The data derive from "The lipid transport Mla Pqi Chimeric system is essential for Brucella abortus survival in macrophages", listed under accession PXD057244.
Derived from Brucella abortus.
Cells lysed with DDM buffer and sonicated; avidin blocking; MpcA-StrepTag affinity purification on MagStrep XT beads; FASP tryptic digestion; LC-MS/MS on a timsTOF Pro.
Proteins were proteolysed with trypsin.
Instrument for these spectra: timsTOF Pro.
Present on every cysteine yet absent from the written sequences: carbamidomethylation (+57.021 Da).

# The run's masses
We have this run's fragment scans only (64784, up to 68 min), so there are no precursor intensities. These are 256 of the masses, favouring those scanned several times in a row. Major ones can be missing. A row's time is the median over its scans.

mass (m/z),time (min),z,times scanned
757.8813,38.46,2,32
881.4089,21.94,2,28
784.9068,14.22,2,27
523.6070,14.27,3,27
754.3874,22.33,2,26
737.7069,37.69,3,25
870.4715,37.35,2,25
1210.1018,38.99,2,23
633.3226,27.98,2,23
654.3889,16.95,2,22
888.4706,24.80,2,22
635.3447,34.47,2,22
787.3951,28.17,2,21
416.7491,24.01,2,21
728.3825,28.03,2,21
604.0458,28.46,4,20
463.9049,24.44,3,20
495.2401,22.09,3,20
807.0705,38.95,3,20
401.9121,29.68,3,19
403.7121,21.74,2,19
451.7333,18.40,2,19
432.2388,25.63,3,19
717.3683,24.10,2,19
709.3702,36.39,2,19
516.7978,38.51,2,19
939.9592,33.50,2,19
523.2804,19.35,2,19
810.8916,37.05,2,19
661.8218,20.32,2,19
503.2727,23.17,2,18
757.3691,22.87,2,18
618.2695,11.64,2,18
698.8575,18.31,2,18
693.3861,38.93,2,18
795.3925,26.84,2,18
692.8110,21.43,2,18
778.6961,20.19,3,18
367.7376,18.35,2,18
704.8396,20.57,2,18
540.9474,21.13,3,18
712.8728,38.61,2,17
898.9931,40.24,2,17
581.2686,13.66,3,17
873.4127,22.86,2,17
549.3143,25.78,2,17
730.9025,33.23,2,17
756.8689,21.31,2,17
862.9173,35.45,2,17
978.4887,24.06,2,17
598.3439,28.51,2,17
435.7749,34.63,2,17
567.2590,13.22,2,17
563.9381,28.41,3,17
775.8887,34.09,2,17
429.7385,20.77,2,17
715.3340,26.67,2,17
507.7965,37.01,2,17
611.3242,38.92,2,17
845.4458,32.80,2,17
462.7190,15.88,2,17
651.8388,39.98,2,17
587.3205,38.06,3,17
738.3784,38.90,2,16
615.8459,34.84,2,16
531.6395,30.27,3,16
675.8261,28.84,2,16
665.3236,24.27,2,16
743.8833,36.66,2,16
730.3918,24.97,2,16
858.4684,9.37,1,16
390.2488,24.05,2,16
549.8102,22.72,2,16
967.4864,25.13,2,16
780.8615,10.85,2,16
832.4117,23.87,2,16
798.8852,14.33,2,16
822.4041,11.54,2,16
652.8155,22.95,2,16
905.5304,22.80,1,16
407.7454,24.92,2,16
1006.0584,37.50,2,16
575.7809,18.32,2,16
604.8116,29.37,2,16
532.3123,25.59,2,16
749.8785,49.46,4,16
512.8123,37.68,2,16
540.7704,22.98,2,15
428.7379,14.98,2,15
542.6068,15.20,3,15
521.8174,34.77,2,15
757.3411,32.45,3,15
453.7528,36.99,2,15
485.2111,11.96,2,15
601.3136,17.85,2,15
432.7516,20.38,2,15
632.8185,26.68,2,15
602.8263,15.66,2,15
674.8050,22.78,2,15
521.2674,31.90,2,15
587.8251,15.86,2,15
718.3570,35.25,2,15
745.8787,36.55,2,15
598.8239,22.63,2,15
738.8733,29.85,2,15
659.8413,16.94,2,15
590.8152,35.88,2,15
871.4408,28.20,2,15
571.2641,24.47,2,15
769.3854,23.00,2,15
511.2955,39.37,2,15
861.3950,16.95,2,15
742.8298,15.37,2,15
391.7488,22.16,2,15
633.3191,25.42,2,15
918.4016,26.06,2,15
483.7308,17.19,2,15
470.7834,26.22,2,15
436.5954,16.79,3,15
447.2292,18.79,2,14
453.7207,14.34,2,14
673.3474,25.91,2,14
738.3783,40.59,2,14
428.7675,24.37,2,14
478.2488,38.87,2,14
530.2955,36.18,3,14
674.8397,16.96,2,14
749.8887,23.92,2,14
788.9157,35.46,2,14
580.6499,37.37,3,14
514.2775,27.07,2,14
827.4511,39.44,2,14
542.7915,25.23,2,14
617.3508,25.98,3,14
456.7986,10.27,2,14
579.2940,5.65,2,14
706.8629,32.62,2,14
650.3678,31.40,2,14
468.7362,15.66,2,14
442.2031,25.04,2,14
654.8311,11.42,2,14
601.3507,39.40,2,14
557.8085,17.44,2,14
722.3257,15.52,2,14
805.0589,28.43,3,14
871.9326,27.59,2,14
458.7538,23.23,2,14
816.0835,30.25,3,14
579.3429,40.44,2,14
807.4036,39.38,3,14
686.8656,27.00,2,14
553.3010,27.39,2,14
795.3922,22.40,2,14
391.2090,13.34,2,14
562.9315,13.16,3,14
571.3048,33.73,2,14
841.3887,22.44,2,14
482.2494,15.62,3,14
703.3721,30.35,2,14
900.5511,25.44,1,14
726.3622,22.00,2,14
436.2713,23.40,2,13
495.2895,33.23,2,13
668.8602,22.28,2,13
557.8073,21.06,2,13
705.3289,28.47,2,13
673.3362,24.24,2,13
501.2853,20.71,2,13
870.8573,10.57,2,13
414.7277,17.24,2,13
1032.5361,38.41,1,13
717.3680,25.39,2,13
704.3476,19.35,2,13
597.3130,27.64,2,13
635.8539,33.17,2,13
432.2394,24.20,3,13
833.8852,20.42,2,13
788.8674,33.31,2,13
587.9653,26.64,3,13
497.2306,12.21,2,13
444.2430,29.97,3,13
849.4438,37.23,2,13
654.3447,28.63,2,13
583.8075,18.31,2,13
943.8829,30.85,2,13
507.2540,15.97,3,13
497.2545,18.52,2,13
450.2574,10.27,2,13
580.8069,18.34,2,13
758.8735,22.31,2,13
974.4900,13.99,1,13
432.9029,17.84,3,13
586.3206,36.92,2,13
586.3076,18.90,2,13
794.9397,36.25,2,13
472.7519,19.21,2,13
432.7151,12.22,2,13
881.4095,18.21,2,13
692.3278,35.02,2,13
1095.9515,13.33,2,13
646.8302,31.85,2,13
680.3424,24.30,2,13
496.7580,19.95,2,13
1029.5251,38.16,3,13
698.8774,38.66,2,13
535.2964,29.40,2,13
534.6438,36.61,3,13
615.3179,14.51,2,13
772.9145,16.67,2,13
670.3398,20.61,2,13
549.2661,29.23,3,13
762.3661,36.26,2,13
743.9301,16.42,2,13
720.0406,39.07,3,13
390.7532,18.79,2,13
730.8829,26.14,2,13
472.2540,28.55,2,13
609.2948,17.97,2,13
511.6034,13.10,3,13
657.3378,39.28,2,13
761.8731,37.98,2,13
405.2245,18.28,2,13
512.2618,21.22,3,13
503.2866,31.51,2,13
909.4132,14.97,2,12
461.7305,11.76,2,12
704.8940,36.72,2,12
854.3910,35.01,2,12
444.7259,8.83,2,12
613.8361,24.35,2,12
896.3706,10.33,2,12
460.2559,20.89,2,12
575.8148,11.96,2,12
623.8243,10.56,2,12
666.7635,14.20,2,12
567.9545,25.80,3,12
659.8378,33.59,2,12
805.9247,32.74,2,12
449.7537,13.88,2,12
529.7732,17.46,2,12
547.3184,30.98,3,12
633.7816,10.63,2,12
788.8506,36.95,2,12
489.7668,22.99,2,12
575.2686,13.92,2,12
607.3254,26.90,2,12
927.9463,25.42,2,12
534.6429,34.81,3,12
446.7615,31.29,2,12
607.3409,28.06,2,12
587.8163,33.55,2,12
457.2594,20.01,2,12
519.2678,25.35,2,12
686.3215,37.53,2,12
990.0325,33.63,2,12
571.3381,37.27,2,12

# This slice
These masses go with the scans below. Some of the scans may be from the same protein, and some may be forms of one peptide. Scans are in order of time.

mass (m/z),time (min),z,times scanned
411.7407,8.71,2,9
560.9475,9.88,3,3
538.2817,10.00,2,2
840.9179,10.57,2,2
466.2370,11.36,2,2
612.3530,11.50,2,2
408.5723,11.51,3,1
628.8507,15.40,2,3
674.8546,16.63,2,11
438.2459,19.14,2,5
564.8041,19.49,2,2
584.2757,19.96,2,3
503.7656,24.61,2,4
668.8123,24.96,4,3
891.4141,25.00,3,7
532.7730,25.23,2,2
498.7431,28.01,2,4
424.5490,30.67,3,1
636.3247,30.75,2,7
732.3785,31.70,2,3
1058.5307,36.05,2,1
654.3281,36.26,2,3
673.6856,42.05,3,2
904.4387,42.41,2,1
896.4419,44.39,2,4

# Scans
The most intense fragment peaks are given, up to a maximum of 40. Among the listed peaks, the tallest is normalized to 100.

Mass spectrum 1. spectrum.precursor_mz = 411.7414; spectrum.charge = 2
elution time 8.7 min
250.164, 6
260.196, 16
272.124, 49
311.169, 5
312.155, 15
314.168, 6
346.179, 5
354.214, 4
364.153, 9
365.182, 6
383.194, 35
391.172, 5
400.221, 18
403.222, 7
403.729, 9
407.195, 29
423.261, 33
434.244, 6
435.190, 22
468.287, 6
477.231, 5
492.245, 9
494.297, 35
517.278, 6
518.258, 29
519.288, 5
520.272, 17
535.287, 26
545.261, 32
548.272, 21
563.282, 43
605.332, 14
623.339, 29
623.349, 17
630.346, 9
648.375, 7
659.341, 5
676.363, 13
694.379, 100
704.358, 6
Best hit: KAEAYLK (0.99)
From: Glutamine synthetase (glnA, Q57DC5)
Peak assignments: 694.379 [y6], 272.124 [int(AEA)], 563.282 [b5], 494.297 [y4], 383.194 [b4-NH3], 423.261 [y3], 623.339 [y5], 535.287 [a5], 435.190 [int(AEAY)], 400.221 [b4], 260.196 [y2], 312.155 [b3-NH3], 605.332 [y5-H2O], 676.363 [b6], 364.153 [int(EAY)], 403.222 [precursor-NH3++], 648.375 [a6], 659.341 [b6-NH3], 311.169 [b3-H2O], 477.231 [int(EAYL)]

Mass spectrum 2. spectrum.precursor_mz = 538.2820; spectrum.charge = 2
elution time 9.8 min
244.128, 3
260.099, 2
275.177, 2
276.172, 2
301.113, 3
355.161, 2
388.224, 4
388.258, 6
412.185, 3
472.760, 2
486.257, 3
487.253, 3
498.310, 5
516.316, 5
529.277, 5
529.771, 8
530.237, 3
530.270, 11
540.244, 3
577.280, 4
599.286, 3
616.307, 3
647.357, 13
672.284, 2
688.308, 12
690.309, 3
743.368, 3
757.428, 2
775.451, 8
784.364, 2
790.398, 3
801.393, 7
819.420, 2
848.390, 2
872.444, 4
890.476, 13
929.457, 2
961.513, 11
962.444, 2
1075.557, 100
Best hit: NADKMQIQK (0.99)
From: Glutamine synthetase (glnA, Q57DC5)
Peak assignments: 1075.557 [precursor], 647.357 [y5], 890.476 [y7], 688.308 [b6], 961.513 [y8], 529.771 [precursor-NH3++], 775.451 [y6], 801.393 [b7], 388.258 [y3], 529.277 [precursor-H2O++], 516.316 [y4], 388.224 [y6++], 301.113 [b3], 412.185 [b4-NH3], 784.364 [b7-NH3], 929.457 [b8]

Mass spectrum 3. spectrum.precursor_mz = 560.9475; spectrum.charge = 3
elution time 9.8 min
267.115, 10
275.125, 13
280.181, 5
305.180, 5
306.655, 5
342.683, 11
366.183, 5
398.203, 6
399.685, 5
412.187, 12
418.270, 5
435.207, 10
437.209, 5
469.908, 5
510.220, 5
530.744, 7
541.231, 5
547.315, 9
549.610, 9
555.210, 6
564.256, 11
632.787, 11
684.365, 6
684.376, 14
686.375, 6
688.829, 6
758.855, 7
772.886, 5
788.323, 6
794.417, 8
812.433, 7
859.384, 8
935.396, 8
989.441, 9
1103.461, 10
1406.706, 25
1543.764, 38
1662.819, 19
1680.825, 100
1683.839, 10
Best hit: HHHEVASAQHELGTK (0.99)
From: Glutamine synthetase (glnA, Q57DC5)
Peak assignments: 1680.825 [precursor], 1543.764 [y14], 1406.706 [y13], 275.125 [b2], 412.187 [b3], 342.683 [y6++], 435.207 [b8++], 547.315 [y5], 794.417 [y7-H2O], 758.855 [b14-H2O++], 812.433 [y7], 684.365 [y6], 688.829 [b12++], 398.203 [y7-NH3++], 399.685 [b7++], 418.270 [y4], 305.180 [y3], 541.231 [b4]

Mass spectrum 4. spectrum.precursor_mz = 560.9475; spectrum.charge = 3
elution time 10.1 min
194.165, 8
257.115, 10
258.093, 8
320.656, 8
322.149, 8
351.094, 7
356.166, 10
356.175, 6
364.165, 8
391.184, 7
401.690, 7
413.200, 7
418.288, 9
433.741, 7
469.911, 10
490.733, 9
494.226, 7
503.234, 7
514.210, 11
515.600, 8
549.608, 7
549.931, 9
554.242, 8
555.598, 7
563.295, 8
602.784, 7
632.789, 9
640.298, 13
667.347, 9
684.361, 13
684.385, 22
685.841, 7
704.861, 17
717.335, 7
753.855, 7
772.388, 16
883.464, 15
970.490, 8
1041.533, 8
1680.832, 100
Best hit: HHHEVASAQHELGTK (0.90)
From: Glutamine synthetase (glnA, Q57DC5)
Peak assignments: 772.388 [y14++], 883.464 [y8], 640.298 [b5], 684.361 [y6], 257.115 [b2-H2O], 356.166 [b6++], 667.347 [y6-NH3], 1041.533 [y10], 970.490 [y9], 320.656 [b5++], 503.234 [int(HHEV)], 717.335 [b13++]

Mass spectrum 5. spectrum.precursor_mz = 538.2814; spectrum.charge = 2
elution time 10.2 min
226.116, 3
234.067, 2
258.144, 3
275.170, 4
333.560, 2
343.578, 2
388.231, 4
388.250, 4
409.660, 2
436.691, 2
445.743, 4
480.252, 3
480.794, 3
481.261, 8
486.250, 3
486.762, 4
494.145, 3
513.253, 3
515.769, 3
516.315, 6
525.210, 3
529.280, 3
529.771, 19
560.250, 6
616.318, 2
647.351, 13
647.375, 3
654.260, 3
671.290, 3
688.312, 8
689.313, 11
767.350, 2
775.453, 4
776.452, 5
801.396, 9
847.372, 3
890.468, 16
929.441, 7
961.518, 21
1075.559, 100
The same precursor as scan 2 and at about the same time. The peaks in common include that scan's b8, y3, y4, y5, y6, y6++, y7 and y8.
Best hit: NADKMQIQK (0.99)
From: Glutamine synthetase (glnA, Q57DC5)
Peak assignments: 1075.559 [precursor], 961.518 [y8], 529.771 [precursor-NH3++], 890.468 [y7], 647.351 [y5], 801.396 [b7], 688.312 [b6], 481.261 [y8++], 929.441 [b8], 516.315 [y4], 560.250 [b5], 275.170 [y2], 388.231 [y6++], 388.250 [y3], 445.743 [y7++], 775.453 [y6], 529.280 [precursor-H2O++], 258.144 [y2-NH3], 671.290 [b6-NH3]

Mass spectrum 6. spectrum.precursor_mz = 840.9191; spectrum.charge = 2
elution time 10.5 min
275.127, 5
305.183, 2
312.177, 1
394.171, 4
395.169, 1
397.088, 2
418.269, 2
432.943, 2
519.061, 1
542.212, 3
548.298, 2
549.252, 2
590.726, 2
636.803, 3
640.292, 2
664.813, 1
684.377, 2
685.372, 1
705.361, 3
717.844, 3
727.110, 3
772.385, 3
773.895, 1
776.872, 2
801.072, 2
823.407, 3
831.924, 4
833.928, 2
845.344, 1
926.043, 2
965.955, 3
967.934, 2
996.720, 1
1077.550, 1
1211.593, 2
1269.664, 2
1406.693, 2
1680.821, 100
Same neutral mass as scan 3, at another charge. The peaks in common include scan 3's b2, y3, y4, y6 and y13.
Best hit: HHHEVASAQHELGTK (0.90)
From: Glutamine synthetase (glnA, Q57DC5)
Peak assignments: 1680.821 [precursor], 275.127 [b2], 831.924 [precursor-H2O++], 394.171 [b3-H2O], 772.385 [y14++], 305.183 [y3], 640.292 [b5], 418.269 [y4], 1269.664 [y12], 1406.693 [y13], 684.377 [y6]

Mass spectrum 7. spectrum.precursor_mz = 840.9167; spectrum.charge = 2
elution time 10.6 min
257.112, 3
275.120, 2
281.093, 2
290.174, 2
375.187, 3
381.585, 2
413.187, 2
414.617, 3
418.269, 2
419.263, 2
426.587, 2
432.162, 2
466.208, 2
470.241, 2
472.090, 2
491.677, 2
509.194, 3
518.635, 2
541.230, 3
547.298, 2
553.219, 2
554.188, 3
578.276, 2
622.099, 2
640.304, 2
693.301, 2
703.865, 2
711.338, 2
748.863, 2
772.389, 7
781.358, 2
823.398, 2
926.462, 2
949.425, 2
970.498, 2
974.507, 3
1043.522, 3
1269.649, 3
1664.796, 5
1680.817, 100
The same neutral mass as scan 4, in a different charge state. Recurring here: that scan's b5, y9 and y14++.
Best hit: HHHEVASAQHELGTK (0.99)
From: Glutamine synthetase (glnA, Q57DC5)
Peak assignments: 772.389 [y14++], 257.112 [b2-H2O], 1269.649 [y12], 541.230 [b4], 640.304 [b5], 970.498 [y9], 711.338 [b6], 703.865 [y13++], 418.269 [y4]

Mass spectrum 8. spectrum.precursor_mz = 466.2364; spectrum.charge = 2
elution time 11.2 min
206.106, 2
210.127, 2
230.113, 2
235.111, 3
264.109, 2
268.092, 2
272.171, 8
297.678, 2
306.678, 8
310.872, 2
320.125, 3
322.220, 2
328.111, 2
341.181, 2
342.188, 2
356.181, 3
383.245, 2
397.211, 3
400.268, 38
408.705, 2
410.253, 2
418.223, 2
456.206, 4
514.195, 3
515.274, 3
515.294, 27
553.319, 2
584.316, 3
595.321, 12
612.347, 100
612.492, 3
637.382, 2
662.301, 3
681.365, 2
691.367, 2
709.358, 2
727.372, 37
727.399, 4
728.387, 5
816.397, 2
Best hit: GFDPDKPR (0.99)
From: NagB, glucosamine-fructose-6-phosphate aminotransferase (nagB, Q579D1)
Peak assignments: 612.347 [y5], 400.268 [y3], 727.372 [y6], 515.294 [y4], 595.321 [y5-NH3], 306.678 [y5++], 272.171 [y2], 456.206 [int(DPDK)], 320.125 [b3], 514.195 [b5-H2O], 341.181 [int(PDK)], 383.245 [y3-NH3], 709.358 [y6-H2O]

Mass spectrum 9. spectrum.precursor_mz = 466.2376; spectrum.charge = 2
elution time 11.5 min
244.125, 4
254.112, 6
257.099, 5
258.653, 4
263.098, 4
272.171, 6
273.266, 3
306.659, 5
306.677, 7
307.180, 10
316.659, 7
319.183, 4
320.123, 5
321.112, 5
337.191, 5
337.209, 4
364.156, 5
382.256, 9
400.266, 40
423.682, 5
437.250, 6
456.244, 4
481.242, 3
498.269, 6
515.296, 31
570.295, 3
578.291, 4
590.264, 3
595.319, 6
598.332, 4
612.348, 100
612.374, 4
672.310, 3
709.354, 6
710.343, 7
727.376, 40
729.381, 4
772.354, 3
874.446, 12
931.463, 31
Same precursor as scan 8 and at about the same time. Recurring here: scan 8's b3, y2, y3, y4, y5, y5++ and y6.
Best hit: GFDPDKPR (0.99)
From: NagB, glucosamine-fructose-6-phosphate aminotransferase (nagB, Q579D1)
Peak assignments: 612.348 [y5], 727.376 [y6], 400.266 [y3], 515.296 [y4], 931.463 [precursor], 874.446 [y7], 382.256 [y3-H2O], 710.343 [y6-NH3], 306.677 [y5++], 709.354 [y6-H2O], 272.171 [y2], 595.319 [y5-NH3], 498.269 [y4-NH3], 320.123 [b3]

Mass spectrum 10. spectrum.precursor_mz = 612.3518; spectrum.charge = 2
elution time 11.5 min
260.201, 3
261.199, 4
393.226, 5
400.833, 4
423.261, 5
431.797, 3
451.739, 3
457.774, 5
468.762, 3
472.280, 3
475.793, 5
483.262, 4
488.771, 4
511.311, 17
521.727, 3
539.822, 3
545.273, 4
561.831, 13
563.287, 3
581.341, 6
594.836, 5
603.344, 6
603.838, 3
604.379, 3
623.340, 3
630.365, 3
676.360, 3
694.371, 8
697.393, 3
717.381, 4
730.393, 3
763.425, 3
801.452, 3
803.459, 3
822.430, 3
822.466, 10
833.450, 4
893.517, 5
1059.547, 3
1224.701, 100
Relative to scan 1, this peptide measures about 401.22 Da heavier. The peaks in common include scan 1's y2, y3, y5 and y6. Moved by the same mass: that scan's b4 to 801.452 (b8 here).
Best hit: TTAKKAEAYLK (0.99)
From: Glutamine synthetase (glnA, Q57DC5)
Peak assignments: 511.311 [y9++], 561.831 [y10++], 822.466 [y7], 694.371 [y6], 603.344 [precursor-H2O++], 423.261 [y3], 475.793 [y8++], 260.201 [y2], 603.838 [precursor-NH3++], 801.452 [b8], 676.360 [y6-H2O], 623.340 [y5]

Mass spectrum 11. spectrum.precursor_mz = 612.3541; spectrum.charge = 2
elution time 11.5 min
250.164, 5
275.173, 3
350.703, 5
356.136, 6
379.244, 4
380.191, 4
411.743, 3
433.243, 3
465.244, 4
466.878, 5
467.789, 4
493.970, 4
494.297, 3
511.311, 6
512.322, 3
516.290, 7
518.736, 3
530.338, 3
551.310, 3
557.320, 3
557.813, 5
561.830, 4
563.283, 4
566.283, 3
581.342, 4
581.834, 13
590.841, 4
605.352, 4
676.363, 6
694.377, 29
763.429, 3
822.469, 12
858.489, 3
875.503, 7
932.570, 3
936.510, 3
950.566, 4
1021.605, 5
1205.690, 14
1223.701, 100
The same precursor as scan 10 and at about the same time. Shared peaks include that scan's y6, y7, y9++ and y10++.
Best hit: TTAKKAEAYLK (0.99)
From: Glutamine synthetase (glnA, Q57DC5)
Peak assignments: 1223.701 [precursor], 694.377 [y6], 822.469 [y7], 511.311 [y9++], 676.363 [y6-H2O], 1021.605 [y9], 950.566 [y8], 561.830 [y10++], 512.322 [b5-H2O], 411.743 [y7++], 494.297 [y4]

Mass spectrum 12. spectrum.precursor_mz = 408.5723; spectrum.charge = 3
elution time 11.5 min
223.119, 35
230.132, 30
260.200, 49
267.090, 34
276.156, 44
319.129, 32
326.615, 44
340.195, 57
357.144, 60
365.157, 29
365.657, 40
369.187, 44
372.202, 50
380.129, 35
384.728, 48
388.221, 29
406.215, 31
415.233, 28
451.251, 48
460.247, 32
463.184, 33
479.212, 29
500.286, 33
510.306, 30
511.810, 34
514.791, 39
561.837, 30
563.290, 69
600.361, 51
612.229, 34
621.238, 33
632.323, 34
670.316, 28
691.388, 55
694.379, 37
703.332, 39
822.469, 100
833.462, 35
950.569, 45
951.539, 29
Same neutral mass as scan 11, in a different charge state and at about the same time. Shared peaks include that scan's y6, y7, y8 and y10++.
Best hit: TTAKKAEAYLK (0.99)
From: Glutamine synthetase (glnA, Q57DC5)
Peak assignments: 822.469 [y7], 260.200 [y2], 950.569 [y8], 694.379 [y6], 561.837 [y10++]

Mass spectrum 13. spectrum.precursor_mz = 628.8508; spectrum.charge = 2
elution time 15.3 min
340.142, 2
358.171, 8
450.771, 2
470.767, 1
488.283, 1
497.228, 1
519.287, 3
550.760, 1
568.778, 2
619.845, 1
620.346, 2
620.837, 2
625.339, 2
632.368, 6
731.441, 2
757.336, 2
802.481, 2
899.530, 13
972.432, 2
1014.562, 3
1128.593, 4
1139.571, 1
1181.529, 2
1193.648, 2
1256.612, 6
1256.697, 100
Best hit: KNDPAVITTAAR (0.99)
From: NagB, glucosamine-fructose-6-phosphate aminotransferase (nagB, Q579D1)
Peak assignments: 1256.697 [precursor], 899.530 [y9], 358.171 [b3], 632.368 [y6], 1128.593 [y11], 1014.562 [y10], 519.287 [y5], 802.481 [y8], 731.441 [y7], 620.346 [precursor-NH3++], 625.339 [b6], 470.767 [b9++], 619.845 [precursor-H2O++]

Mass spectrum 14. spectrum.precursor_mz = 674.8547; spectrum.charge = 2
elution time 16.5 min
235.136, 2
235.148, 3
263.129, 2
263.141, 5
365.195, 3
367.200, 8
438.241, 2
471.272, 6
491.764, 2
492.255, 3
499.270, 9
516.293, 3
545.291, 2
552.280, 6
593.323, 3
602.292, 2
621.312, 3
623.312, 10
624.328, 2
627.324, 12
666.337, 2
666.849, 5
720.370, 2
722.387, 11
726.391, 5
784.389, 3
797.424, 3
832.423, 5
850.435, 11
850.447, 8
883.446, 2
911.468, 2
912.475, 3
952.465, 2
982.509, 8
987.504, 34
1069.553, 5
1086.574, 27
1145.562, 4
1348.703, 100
Best hit: YVVHQVANAYGK (0.99)
From: Glutamine synthetase (glnA, Q57DC5)
Peak assignments: 1348.703 [precursor], 987.504 [y9], 1086.574 [y10], 627.324 [b5], 722.387 [y7], 623.312 [y6], 499.270 [b4], 850.447 [y8], 982.509 [b9], 367.200 [y3], 471.272 [a4], 552.280 [y5], 263.141 [b2], 726.391 [b6], 1069.553 [y10-NH3], 1145.562 [b10], 797.424 [b7], 365.195 [int(VHQ)], 593.323 [y11++], 235.148 [a2], 491.764 [b9++], 666.337 [precursor-NH3++], 911.468 [b8], 438.241 [y4]

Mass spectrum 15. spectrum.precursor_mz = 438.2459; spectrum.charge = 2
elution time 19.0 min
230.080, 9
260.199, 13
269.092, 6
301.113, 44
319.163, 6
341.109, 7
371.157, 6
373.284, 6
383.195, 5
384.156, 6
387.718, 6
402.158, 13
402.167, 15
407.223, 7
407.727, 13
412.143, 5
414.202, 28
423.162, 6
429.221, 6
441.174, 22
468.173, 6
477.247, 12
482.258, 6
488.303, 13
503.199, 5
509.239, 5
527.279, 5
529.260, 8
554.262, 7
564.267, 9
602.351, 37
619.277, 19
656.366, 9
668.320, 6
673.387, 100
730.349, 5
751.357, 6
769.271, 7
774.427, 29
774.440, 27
Best hit: TTANDILK (0.99)
From: Glutamine synthetase (glnA, Q57DC5)
Peak assignments: 673.387 [y6], 301.113 [int(AND)], 602.351 [y5], 414.202 [int(ANDI)], 774.440 [y7], 260.199 [y2], 488.303 [y4], 656.366 [y6-NH3], 373.284 [y3], 387.718 [y7++], 371.157 [b4-NH3]

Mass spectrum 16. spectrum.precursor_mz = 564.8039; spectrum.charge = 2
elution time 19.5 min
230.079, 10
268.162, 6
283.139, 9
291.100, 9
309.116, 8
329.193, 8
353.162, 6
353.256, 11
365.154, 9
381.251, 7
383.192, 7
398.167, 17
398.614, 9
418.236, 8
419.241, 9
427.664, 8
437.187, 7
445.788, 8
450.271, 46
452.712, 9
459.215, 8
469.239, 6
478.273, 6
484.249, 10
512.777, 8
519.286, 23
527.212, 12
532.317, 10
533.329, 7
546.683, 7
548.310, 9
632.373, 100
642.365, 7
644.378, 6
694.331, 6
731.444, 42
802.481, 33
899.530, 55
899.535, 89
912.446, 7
Relative to scan 13, this peptide measures about 128.09 Da lighter. Recurring here: scan 13's y5, y6, y7, y8 and y9. Moved by the same mass: that scan's b3 to 230.079 (b2 here).
Best hit: NDPAVITTAAR (0.99)
From: NagB, glucosamine-fructose-6-phosphate aminotransferase (nagB, Q579D1)
Peak assignments: 632.373 [y6], 899.530 [y9], 450.271 [y9++], 731.444 [y7], 802.481 [y8], 519.286 [y5], 398.167 [b4], 230.079 [b2], 418.236 [y4], 309.116 [b3-H2O], 381.251 [int(PAVI)], 383.192 [int(DPAV)], 694.331 [b7-NH3]

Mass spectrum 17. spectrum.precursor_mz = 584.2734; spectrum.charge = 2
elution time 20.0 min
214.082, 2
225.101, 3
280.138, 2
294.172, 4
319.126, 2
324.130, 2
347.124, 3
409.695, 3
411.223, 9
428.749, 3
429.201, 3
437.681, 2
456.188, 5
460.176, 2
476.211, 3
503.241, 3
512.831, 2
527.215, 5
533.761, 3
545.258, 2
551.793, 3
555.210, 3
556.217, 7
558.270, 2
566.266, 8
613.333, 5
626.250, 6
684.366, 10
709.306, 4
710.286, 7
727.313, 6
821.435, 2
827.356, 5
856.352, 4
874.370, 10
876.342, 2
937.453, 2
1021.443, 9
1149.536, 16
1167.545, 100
Best hit: GSSDHAATFFK (0.99)
From: NagB, glucosamine-fructose-6-phosphate aminotransferase (nagB, Q579D1)
Peak assignments: 1167.545 [precursor], 874.370 [b9], 684.366 [y6], 411.223 [y7++], 1021.443 [b10], 626.250 [b7], 727.313 [b8], 613.333 [y5], 856.352 [b9-H2O], 555.210 [b6], 503.241 [y9-H2O++], 347.124 [b4], 214.082 [b3-H2O], 821.435 [y7], 280.138 [int(HAA)], 319.126 [a4], 324.130 [int(DHA)], 437.681 [b9++]

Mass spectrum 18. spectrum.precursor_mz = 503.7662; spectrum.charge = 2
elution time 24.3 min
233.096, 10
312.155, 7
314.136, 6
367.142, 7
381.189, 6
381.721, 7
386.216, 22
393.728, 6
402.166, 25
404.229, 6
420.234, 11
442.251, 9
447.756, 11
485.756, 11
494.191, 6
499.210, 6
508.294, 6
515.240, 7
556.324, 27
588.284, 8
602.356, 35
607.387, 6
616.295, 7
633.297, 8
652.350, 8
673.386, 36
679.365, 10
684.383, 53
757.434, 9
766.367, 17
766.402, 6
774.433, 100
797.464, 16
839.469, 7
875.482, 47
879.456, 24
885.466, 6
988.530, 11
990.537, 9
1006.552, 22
Best hit: MTTANDILK (0.99)
From: Glutamine synthetase (glnA, Q57DC5)
Peak assignments: 774.433 [y7], 875.482 [y8], 673.386 [y6], 233.096 [b2]

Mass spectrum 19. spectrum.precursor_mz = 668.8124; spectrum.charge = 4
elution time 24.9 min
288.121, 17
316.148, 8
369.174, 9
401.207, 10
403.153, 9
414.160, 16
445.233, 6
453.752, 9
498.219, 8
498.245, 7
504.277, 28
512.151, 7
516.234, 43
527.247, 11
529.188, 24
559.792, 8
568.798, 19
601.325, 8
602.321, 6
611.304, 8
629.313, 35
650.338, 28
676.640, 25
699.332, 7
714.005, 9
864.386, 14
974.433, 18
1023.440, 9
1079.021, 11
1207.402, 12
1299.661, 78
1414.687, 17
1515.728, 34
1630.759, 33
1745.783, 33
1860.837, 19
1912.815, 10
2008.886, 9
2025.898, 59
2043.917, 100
Best hit: LDSAELPSNDDTDYETGNLGHRPR (0.90)
From: Glutamine synthetase (glnA, Q57DC5)
Peak assignments: 2043.917 [y18], 1299.661 [y11], 2025.898 [y18-H2O], 516.234 [b5], 629.313 [b6], 1515.728 [y13], 1630.759 [y14], 1745.783 [y15], 504.277 [y9++], 650.338 [y11++], 529.188 [int(PSNDD)], 568.798 [y10++], 288.121 [int(SAE)], 1414.687 [y12], 414.160 [int(PSND)], 864.386 [y15-H2O++], 1079.021 [y19++], 453.752 [y8++], 369.174 [b4-H2O], 316.148 [b3], 498.219 [b5-H2O], 611.304 [b6-H2O], 559.792 [y10-H2O++], 699.332 [y12-NH3++], 445.233 [y8-NH3++]

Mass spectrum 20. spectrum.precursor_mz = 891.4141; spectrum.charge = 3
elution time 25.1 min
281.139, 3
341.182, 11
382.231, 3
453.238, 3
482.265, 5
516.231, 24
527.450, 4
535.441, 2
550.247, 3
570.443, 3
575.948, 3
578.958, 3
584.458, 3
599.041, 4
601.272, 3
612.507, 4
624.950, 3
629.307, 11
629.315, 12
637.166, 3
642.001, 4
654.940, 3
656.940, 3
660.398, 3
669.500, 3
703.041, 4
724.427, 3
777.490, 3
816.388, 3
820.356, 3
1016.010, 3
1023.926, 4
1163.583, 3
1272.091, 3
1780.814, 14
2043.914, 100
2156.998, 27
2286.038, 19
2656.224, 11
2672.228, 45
The same neutral mass as scan 19, at another charge and at about the same time. Recurring here: scan 19's b5, b6 and y18.
Best hit: LDSAELPSNDDTDYETGNLGHRPR (0.60)
From: Glutamine synthetase (glnA, Q57DC5), if the peptide is right
Peak assignments: 2043.914 [y18], 2672.228 [precursor], 2156.998 [y19], 516.231 [b5], 2286.038 [y20], 629.315 [b6]

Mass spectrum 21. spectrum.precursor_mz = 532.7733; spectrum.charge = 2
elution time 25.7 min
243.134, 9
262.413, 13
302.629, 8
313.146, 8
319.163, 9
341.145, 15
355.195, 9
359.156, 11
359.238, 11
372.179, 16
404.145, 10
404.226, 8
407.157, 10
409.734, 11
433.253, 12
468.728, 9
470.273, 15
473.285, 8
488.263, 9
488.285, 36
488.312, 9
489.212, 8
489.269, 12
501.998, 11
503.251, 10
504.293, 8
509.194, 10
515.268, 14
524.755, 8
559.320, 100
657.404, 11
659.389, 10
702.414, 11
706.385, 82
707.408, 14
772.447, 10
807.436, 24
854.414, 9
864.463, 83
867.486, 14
Best hit: EAGTFAEIAR (0.99)
From: NagB, glucosamine-fructose-6-phosphate aminotransferase (nagB, Q579D1)
Peak assignments: 559.320 [y5], 864.463 [y8], 706.385 [y6], 488.285 [y4], 807.436 [y7], 341.145 [b4-H2O], 470.273 [y4-H2O], 359.156 [b4], 359.238 [y3], 243.134 [int(EI)], 404.226 [y7++]

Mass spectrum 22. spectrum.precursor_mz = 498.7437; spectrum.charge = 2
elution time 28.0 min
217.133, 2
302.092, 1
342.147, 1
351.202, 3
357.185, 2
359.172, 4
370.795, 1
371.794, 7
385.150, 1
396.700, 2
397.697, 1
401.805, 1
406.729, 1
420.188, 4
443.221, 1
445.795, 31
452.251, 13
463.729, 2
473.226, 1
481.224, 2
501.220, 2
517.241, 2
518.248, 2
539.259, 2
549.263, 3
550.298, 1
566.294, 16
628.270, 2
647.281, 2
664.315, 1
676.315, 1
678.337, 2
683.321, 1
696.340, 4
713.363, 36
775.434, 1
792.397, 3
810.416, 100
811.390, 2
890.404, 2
Best hit: ADPFNTGFK (0.99)
From: Glutamine synthetase (glnA, Q57DC5)
Peak assignments: 810.416 [y7], 713.363 [y6], 566.294 [y5], 452.251 [y4], 696.340 [y6-NH3], 359.172 [int(PFN)], 420.188 [int(FNTG)], 549.263 [y5-NH3], 351.202 [y3], 628.270 [b6-H2O], 357.185 [y6++], 517.241 [int(PFNTG)]

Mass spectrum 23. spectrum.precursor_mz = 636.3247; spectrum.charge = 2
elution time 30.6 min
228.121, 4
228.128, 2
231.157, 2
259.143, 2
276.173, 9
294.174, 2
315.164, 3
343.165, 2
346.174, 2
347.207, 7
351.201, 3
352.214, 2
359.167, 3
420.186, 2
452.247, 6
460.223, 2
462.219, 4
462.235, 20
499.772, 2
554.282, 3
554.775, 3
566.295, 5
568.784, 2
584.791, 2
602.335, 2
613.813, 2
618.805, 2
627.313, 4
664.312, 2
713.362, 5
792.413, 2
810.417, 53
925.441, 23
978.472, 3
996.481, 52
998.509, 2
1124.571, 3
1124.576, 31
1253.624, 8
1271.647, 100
Against scan 22, this peptide measures about 275.16 Da heavier. The peaks in common include that scan's y3, y4, y5, y6 and y7.
Best hit: FKADPFNTGFK (0.99)
From: Glutamine synthetase (glnA, Q57DC5)
Peak assignments: 1271.647 [precursor], 810.417 [y7], 996.481 [y9], 1124.576 [y10], 925.441 [y8], 462.235 [b4], 276.173 [b2], 347.207 [b3], 452.247 [y4], 713.362 [y6], 566.295 [y5], 627.313 [precursor-H2O++], 554.282 [y10-NH3++], 978.472 [b9], 351.201 [y3], 420.186 [int(FNTG)], 259.143 [b2-NH3], 460.223 [int(PFNT)], 792.413 [y7-H2O], 664.312 [int(PFNTGF)]

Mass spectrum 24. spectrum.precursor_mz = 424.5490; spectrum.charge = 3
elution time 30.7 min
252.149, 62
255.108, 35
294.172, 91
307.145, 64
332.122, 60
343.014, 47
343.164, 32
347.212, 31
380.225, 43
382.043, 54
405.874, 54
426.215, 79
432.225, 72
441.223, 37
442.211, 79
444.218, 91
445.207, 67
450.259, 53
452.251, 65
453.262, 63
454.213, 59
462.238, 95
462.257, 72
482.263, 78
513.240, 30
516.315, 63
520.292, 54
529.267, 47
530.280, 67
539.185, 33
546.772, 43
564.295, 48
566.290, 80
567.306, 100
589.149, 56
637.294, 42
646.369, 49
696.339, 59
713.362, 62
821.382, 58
Same neutral mass as scan 23, at another charge and at about the same time. The peaks in common include that scan's b3, b4, y4, y5 and y6.
Best hit: FKADPFNTGFK (0.90)
From: Glutamine synthetase (glnA, Q57DC5)
Peak assignments: 462.238 [b4], 444.218 [b4-H2O], 566.290 [y5], 445.207 [b4-NH3], 452.251 [y4], 713.362 [y6], 454.213 [y8-H2O++], 696.339 [y6-NH3], 347.212 [b3]

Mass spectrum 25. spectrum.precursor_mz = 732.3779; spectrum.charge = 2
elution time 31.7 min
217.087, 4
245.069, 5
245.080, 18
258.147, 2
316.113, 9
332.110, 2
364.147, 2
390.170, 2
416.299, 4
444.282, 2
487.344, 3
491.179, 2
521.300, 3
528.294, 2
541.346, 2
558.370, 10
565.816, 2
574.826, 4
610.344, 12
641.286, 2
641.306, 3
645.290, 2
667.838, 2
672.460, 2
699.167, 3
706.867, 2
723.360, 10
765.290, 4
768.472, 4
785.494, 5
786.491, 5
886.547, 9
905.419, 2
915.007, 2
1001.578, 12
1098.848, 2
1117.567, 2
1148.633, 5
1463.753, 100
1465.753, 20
Best hit: DEAFDTNIAALKR (0.99)
From: NagB, glucosamine-fructose-6-phosphate aminotransferase (nagB, Q579D1)
Peak assignments: 1463.753 [precursor], 245.080 [b2], 1001.578 [y9], 610.344 [y11++], 558.370 [y5], 723.360 [precursor-H2O++], 316.113 [b3], 886.547 [y8], 1148.633 [y10], 785.494 [y7], 574.826 [y10++], 416.299 [y3], 768.472 [y7-NH3], 487.344 [y4], 565.816 [y10-H2O++], 541.346 [y5-NH3]

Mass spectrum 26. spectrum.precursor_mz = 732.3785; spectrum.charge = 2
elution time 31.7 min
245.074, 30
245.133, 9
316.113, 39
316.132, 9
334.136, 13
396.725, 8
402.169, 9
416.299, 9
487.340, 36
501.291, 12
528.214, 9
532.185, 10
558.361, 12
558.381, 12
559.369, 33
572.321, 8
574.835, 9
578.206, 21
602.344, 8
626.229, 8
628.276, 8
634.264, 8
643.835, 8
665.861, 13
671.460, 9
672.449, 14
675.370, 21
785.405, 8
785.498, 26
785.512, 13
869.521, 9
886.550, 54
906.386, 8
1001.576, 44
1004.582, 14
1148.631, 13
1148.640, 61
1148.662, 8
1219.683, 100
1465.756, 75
Same precursor as scan 25 and at about the same time. The peaks in common include that scan's y3, y4, y5, y7, y8, y9, y10 and y10++.
Best hit: DEAFDTNIAALKR (0.99)
From: NagB, glucosamine-fructose-6-phosphate aminotransferase (nagB, Q579D1)
Peak assignments: 1219.683 [y11], 1148.640 [y10], 886.550 [y8], 1001.576 [y9], 316.113 [b3], 487.340 [y4], 245.074 [b2], 785.498 [y7], 578.206 [b5], 665.861 [y12-H2O++], 558.381 [y5], 501.291 [y9++], 869.521 [y8-NH3], 416.299 [y3], 671.460 [y6], 574.835 [y10++], 906.386 [b8]

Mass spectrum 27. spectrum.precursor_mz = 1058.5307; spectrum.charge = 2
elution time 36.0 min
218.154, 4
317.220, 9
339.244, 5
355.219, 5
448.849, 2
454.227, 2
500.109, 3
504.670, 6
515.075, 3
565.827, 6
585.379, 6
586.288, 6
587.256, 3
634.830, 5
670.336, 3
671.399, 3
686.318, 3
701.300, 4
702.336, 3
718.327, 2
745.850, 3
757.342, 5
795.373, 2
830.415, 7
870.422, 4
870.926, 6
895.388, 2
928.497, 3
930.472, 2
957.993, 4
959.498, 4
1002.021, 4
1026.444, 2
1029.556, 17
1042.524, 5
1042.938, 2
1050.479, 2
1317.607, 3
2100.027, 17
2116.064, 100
Best hit: NSPSSLMLQETEQSPAVVAK (0.90)
From: NagB, glucosamine-fructose-6-phosphate aminotransferase (nagB, Q579D1)
Peak assignments: 2116.064 [precursor], 1029.556 [y10], 317.220 [y3], 830.415 [b8], 586.288 [b6], 634.830 [y12-H2O++], 957.993 [y18++], 218.154 [y2], 671.399 [y7], 928.497 [y9], 1317.607 [b12]

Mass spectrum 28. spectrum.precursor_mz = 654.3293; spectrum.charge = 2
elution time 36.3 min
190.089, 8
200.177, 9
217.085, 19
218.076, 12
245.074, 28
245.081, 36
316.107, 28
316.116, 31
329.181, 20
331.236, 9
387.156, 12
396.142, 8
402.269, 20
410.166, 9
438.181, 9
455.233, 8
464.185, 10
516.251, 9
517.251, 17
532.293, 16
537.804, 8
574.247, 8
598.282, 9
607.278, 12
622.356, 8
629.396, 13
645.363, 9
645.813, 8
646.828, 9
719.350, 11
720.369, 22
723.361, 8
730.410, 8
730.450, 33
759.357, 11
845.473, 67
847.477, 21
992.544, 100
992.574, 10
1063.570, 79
Against scan 25, the neutral mass is about 156.10 Da lighter. Recurring here: scan 25's b2 and b3. Shifted by that mass: that scan's y5 to 402.269 (y4 here), y7 to 629.396 (y6 here), y8 to 730.450 (y7 here), y9 to 845.473 (y8 here), y10 to 992.544 (y9 here).
Best hit: DEAFDTNIAALK (0.99)
From: NagB, glucosamine-fructose-6-phosphate aminotransferase (nagB, Q579D1)
Peak assignments: 992.544 [y9], 1063.570 [y10], 845.473 [y8], 730.450 [y7], 316.116 [b3], 245.074 [b2], 329.181 [int(TNI)], 402.269 [y4], 217.085 [a2], 532.293 [y10++], 629.396 [y6], 331.236 [y3], 645.813 [precursor-NH3++]

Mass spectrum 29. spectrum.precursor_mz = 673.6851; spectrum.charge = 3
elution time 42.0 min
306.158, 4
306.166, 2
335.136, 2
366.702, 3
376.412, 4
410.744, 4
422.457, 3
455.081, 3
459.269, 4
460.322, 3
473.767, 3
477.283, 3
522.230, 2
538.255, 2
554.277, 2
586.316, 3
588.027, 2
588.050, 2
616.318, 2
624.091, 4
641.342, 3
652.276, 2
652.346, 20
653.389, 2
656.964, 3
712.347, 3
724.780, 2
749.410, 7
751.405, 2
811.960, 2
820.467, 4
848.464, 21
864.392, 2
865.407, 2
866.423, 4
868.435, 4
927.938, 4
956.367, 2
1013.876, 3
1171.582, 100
Best hit: VKGGYFPVPPIDSLQDMR (0.90)
From: Glutamine synthetase (glnA, Q57DC5)
Peak assignments: 1171.582 [y10], 848.464 [b8], 652.346 [b6], 749.410 [b7], 306.158 [y2], 864.392 [y7]

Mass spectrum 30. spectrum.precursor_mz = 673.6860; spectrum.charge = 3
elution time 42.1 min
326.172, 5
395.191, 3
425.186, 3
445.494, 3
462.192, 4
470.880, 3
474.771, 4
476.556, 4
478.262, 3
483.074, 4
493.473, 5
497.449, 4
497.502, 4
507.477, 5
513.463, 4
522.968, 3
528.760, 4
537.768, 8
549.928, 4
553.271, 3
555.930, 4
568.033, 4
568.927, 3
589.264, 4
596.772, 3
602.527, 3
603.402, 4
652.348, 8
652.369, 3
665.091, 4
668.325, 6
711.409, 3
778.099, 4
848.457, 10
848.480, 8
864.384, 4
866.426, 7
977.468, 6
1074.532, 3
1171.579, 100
The same precursor as scan 29 and at about the same time. Shared peaks include that scan's b6, b8, y7 and y10.
Best hit: VKGGYFPVPPIDSLQDMR (0.90)
From: Glutamine synthetase (glnA, Q57DC5)
Peak assignments: 1171.579 [y10], 848.457 [b8], 537.768 [y9++], 652.348 [b6], 977.468 [y8], 326.172 [int(PID)], 864.384 [y7], 528.760 [y9-H2O++], 1074.532 [y9], 425.186 [int(GGYF)]

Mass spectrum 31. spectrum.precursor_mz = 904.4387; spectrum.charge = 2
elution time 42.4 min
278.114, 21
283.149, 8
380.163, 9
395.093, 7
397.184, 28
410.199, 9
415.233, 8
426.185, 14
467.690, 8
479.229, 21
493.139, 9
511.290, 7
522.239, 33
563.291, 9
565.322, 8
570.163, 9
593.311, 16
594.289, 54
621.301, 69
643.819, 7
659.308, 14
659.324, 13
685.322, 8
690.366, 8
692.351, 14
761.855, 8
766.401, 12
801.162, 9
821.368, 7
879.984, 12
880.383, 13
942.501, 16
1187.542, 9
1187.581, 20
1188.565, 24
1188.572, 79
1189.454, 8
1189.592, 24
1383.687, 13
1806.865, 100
Best hit: GGYFPVPPIDSLQDM(+15.99)R (0.90)
From: Glutamine synthetase (glnA, Q57DC5)
Peak assignments: 621.301 [b6], 594.289 [y10++], 522.239 [b5], 278.114 [b3], 1187.581 [y10], 593.311 [a6], 692.351 [y12++], 1383.687 [y12], 880.383 [y7], 643.819 [y11++]

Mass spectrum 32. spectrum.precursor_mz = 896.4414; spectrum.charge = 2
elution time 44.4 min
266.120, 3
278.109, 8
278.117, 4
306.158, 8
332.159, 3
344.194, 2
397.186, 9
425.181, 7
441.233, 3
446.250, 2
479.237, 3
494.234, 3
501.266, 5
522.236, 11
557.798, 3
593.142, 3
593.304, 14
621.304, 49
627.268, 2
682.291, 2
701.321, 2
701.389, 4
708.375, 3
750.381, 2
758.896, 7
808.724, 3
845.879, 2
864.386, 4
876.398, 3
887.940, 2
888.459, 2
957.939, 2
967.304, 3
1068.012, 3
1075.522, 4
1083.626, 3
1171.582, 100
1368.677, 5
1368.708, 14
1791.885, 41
Relative to scan 31, this peptide measures about 15.99 Da lighter. Recurring here: that scan's b3, b5 and b6. Shifted by that mass: scan 31's y7 to 864.386, y10 to 1171.582.
Best hit: GGYFPVPPIDSLQDMR (0.90)
From: Glutamine synthetase (glnA, Q57DC5)
Peak assignments: 1171.582 [y10], 621.304 [b6], 1791.885 [precursor], 522.236 [b5], 397.186 [a4], 306.158 [y2], 425.181 [b4], 278.117 [b3], 864.386 [y7], 344.194 [int(FPV)], 887.940 [precursor-NH3++]

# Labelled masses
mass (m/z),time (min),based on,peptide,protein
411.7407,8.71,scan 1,KAEAYLK,glnA
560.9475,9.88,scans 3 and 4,HHHEVASAQHELGTK,glnA
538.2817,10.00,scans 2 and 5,NADKMQIQK,glnA
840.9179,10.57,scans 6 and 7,HHHEVASAQHELGTK,glnA
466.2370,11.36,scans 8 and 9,GFDPDKPR,nagB
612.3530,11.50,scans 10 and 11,TTAKKAEAYLK,glnA
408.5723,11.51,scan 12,TTAKKAEAYLK,glnA
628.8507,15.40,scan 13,KNDPAVITTAAR,nagB
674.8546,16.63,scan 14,YVVHQVANAYGK,glnA
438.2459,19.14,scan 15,TTANDILK,glnA
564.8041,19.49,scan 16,NDPAVITTAAR,nagB
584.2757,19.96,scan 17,GSSDHAATFFK,nagB
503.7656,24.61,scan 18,MTTANDILK,glnA
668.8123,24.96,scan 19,LDSAELPSNDDTDYETGNLGHRPR,glnA
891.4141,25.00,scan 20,LDSAELPSNDDTDYETGNLGHRPR (uncertain),"glnA, if the peptide is right"
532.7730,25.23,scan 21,EAGTFAEIAR,nagB
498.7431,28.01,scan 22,ADPFNTGFK,glnA
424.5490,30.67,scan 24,FKADPFNTGFK,glnA
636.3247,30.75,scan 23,FKADPFNTGFK,glnA
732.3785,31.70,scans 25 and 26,DEAFDTNIAALKR,nagB
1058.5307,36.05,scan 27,NSPSSLMLQETEQSPAVVAK,nagB
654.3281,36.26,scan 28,DEAFDTNIAALK,nagB
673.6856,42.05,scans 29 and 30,VKGGYFPVPPIDSLQDMR,glnA
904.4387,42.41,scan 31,GGYFPVPPIDSLQDM(+15.99)R,glnA
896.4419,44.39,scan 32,GGYFPVPPIDSLQDMR,glnA

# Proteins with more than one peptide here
- Scans 1, 2, 3, 4, 5, 6, 7, 10, 11, 12, 14, 15, 18, 19, 22, 23, 24, 29, 30, 31 and 32: 12 peptides of Glutamine synthetase (glnA, Q57DC5). These scans cover residues 1-9, 108-118, 142-194, 211-225 and 232-252 of its 469 residues. Scan 20 may belong here too.
- Scans 8, 9, 13, 16, 17, 21, 25, 26, 27 and 28: 8 peptides of NagB, glucosamine-fructose-6-phosphate aminotransferase (nagB, Q579D1). These scans cover residues 2-21, 26-35, 39-61, 263-275 and 327-334 of its 343 residues.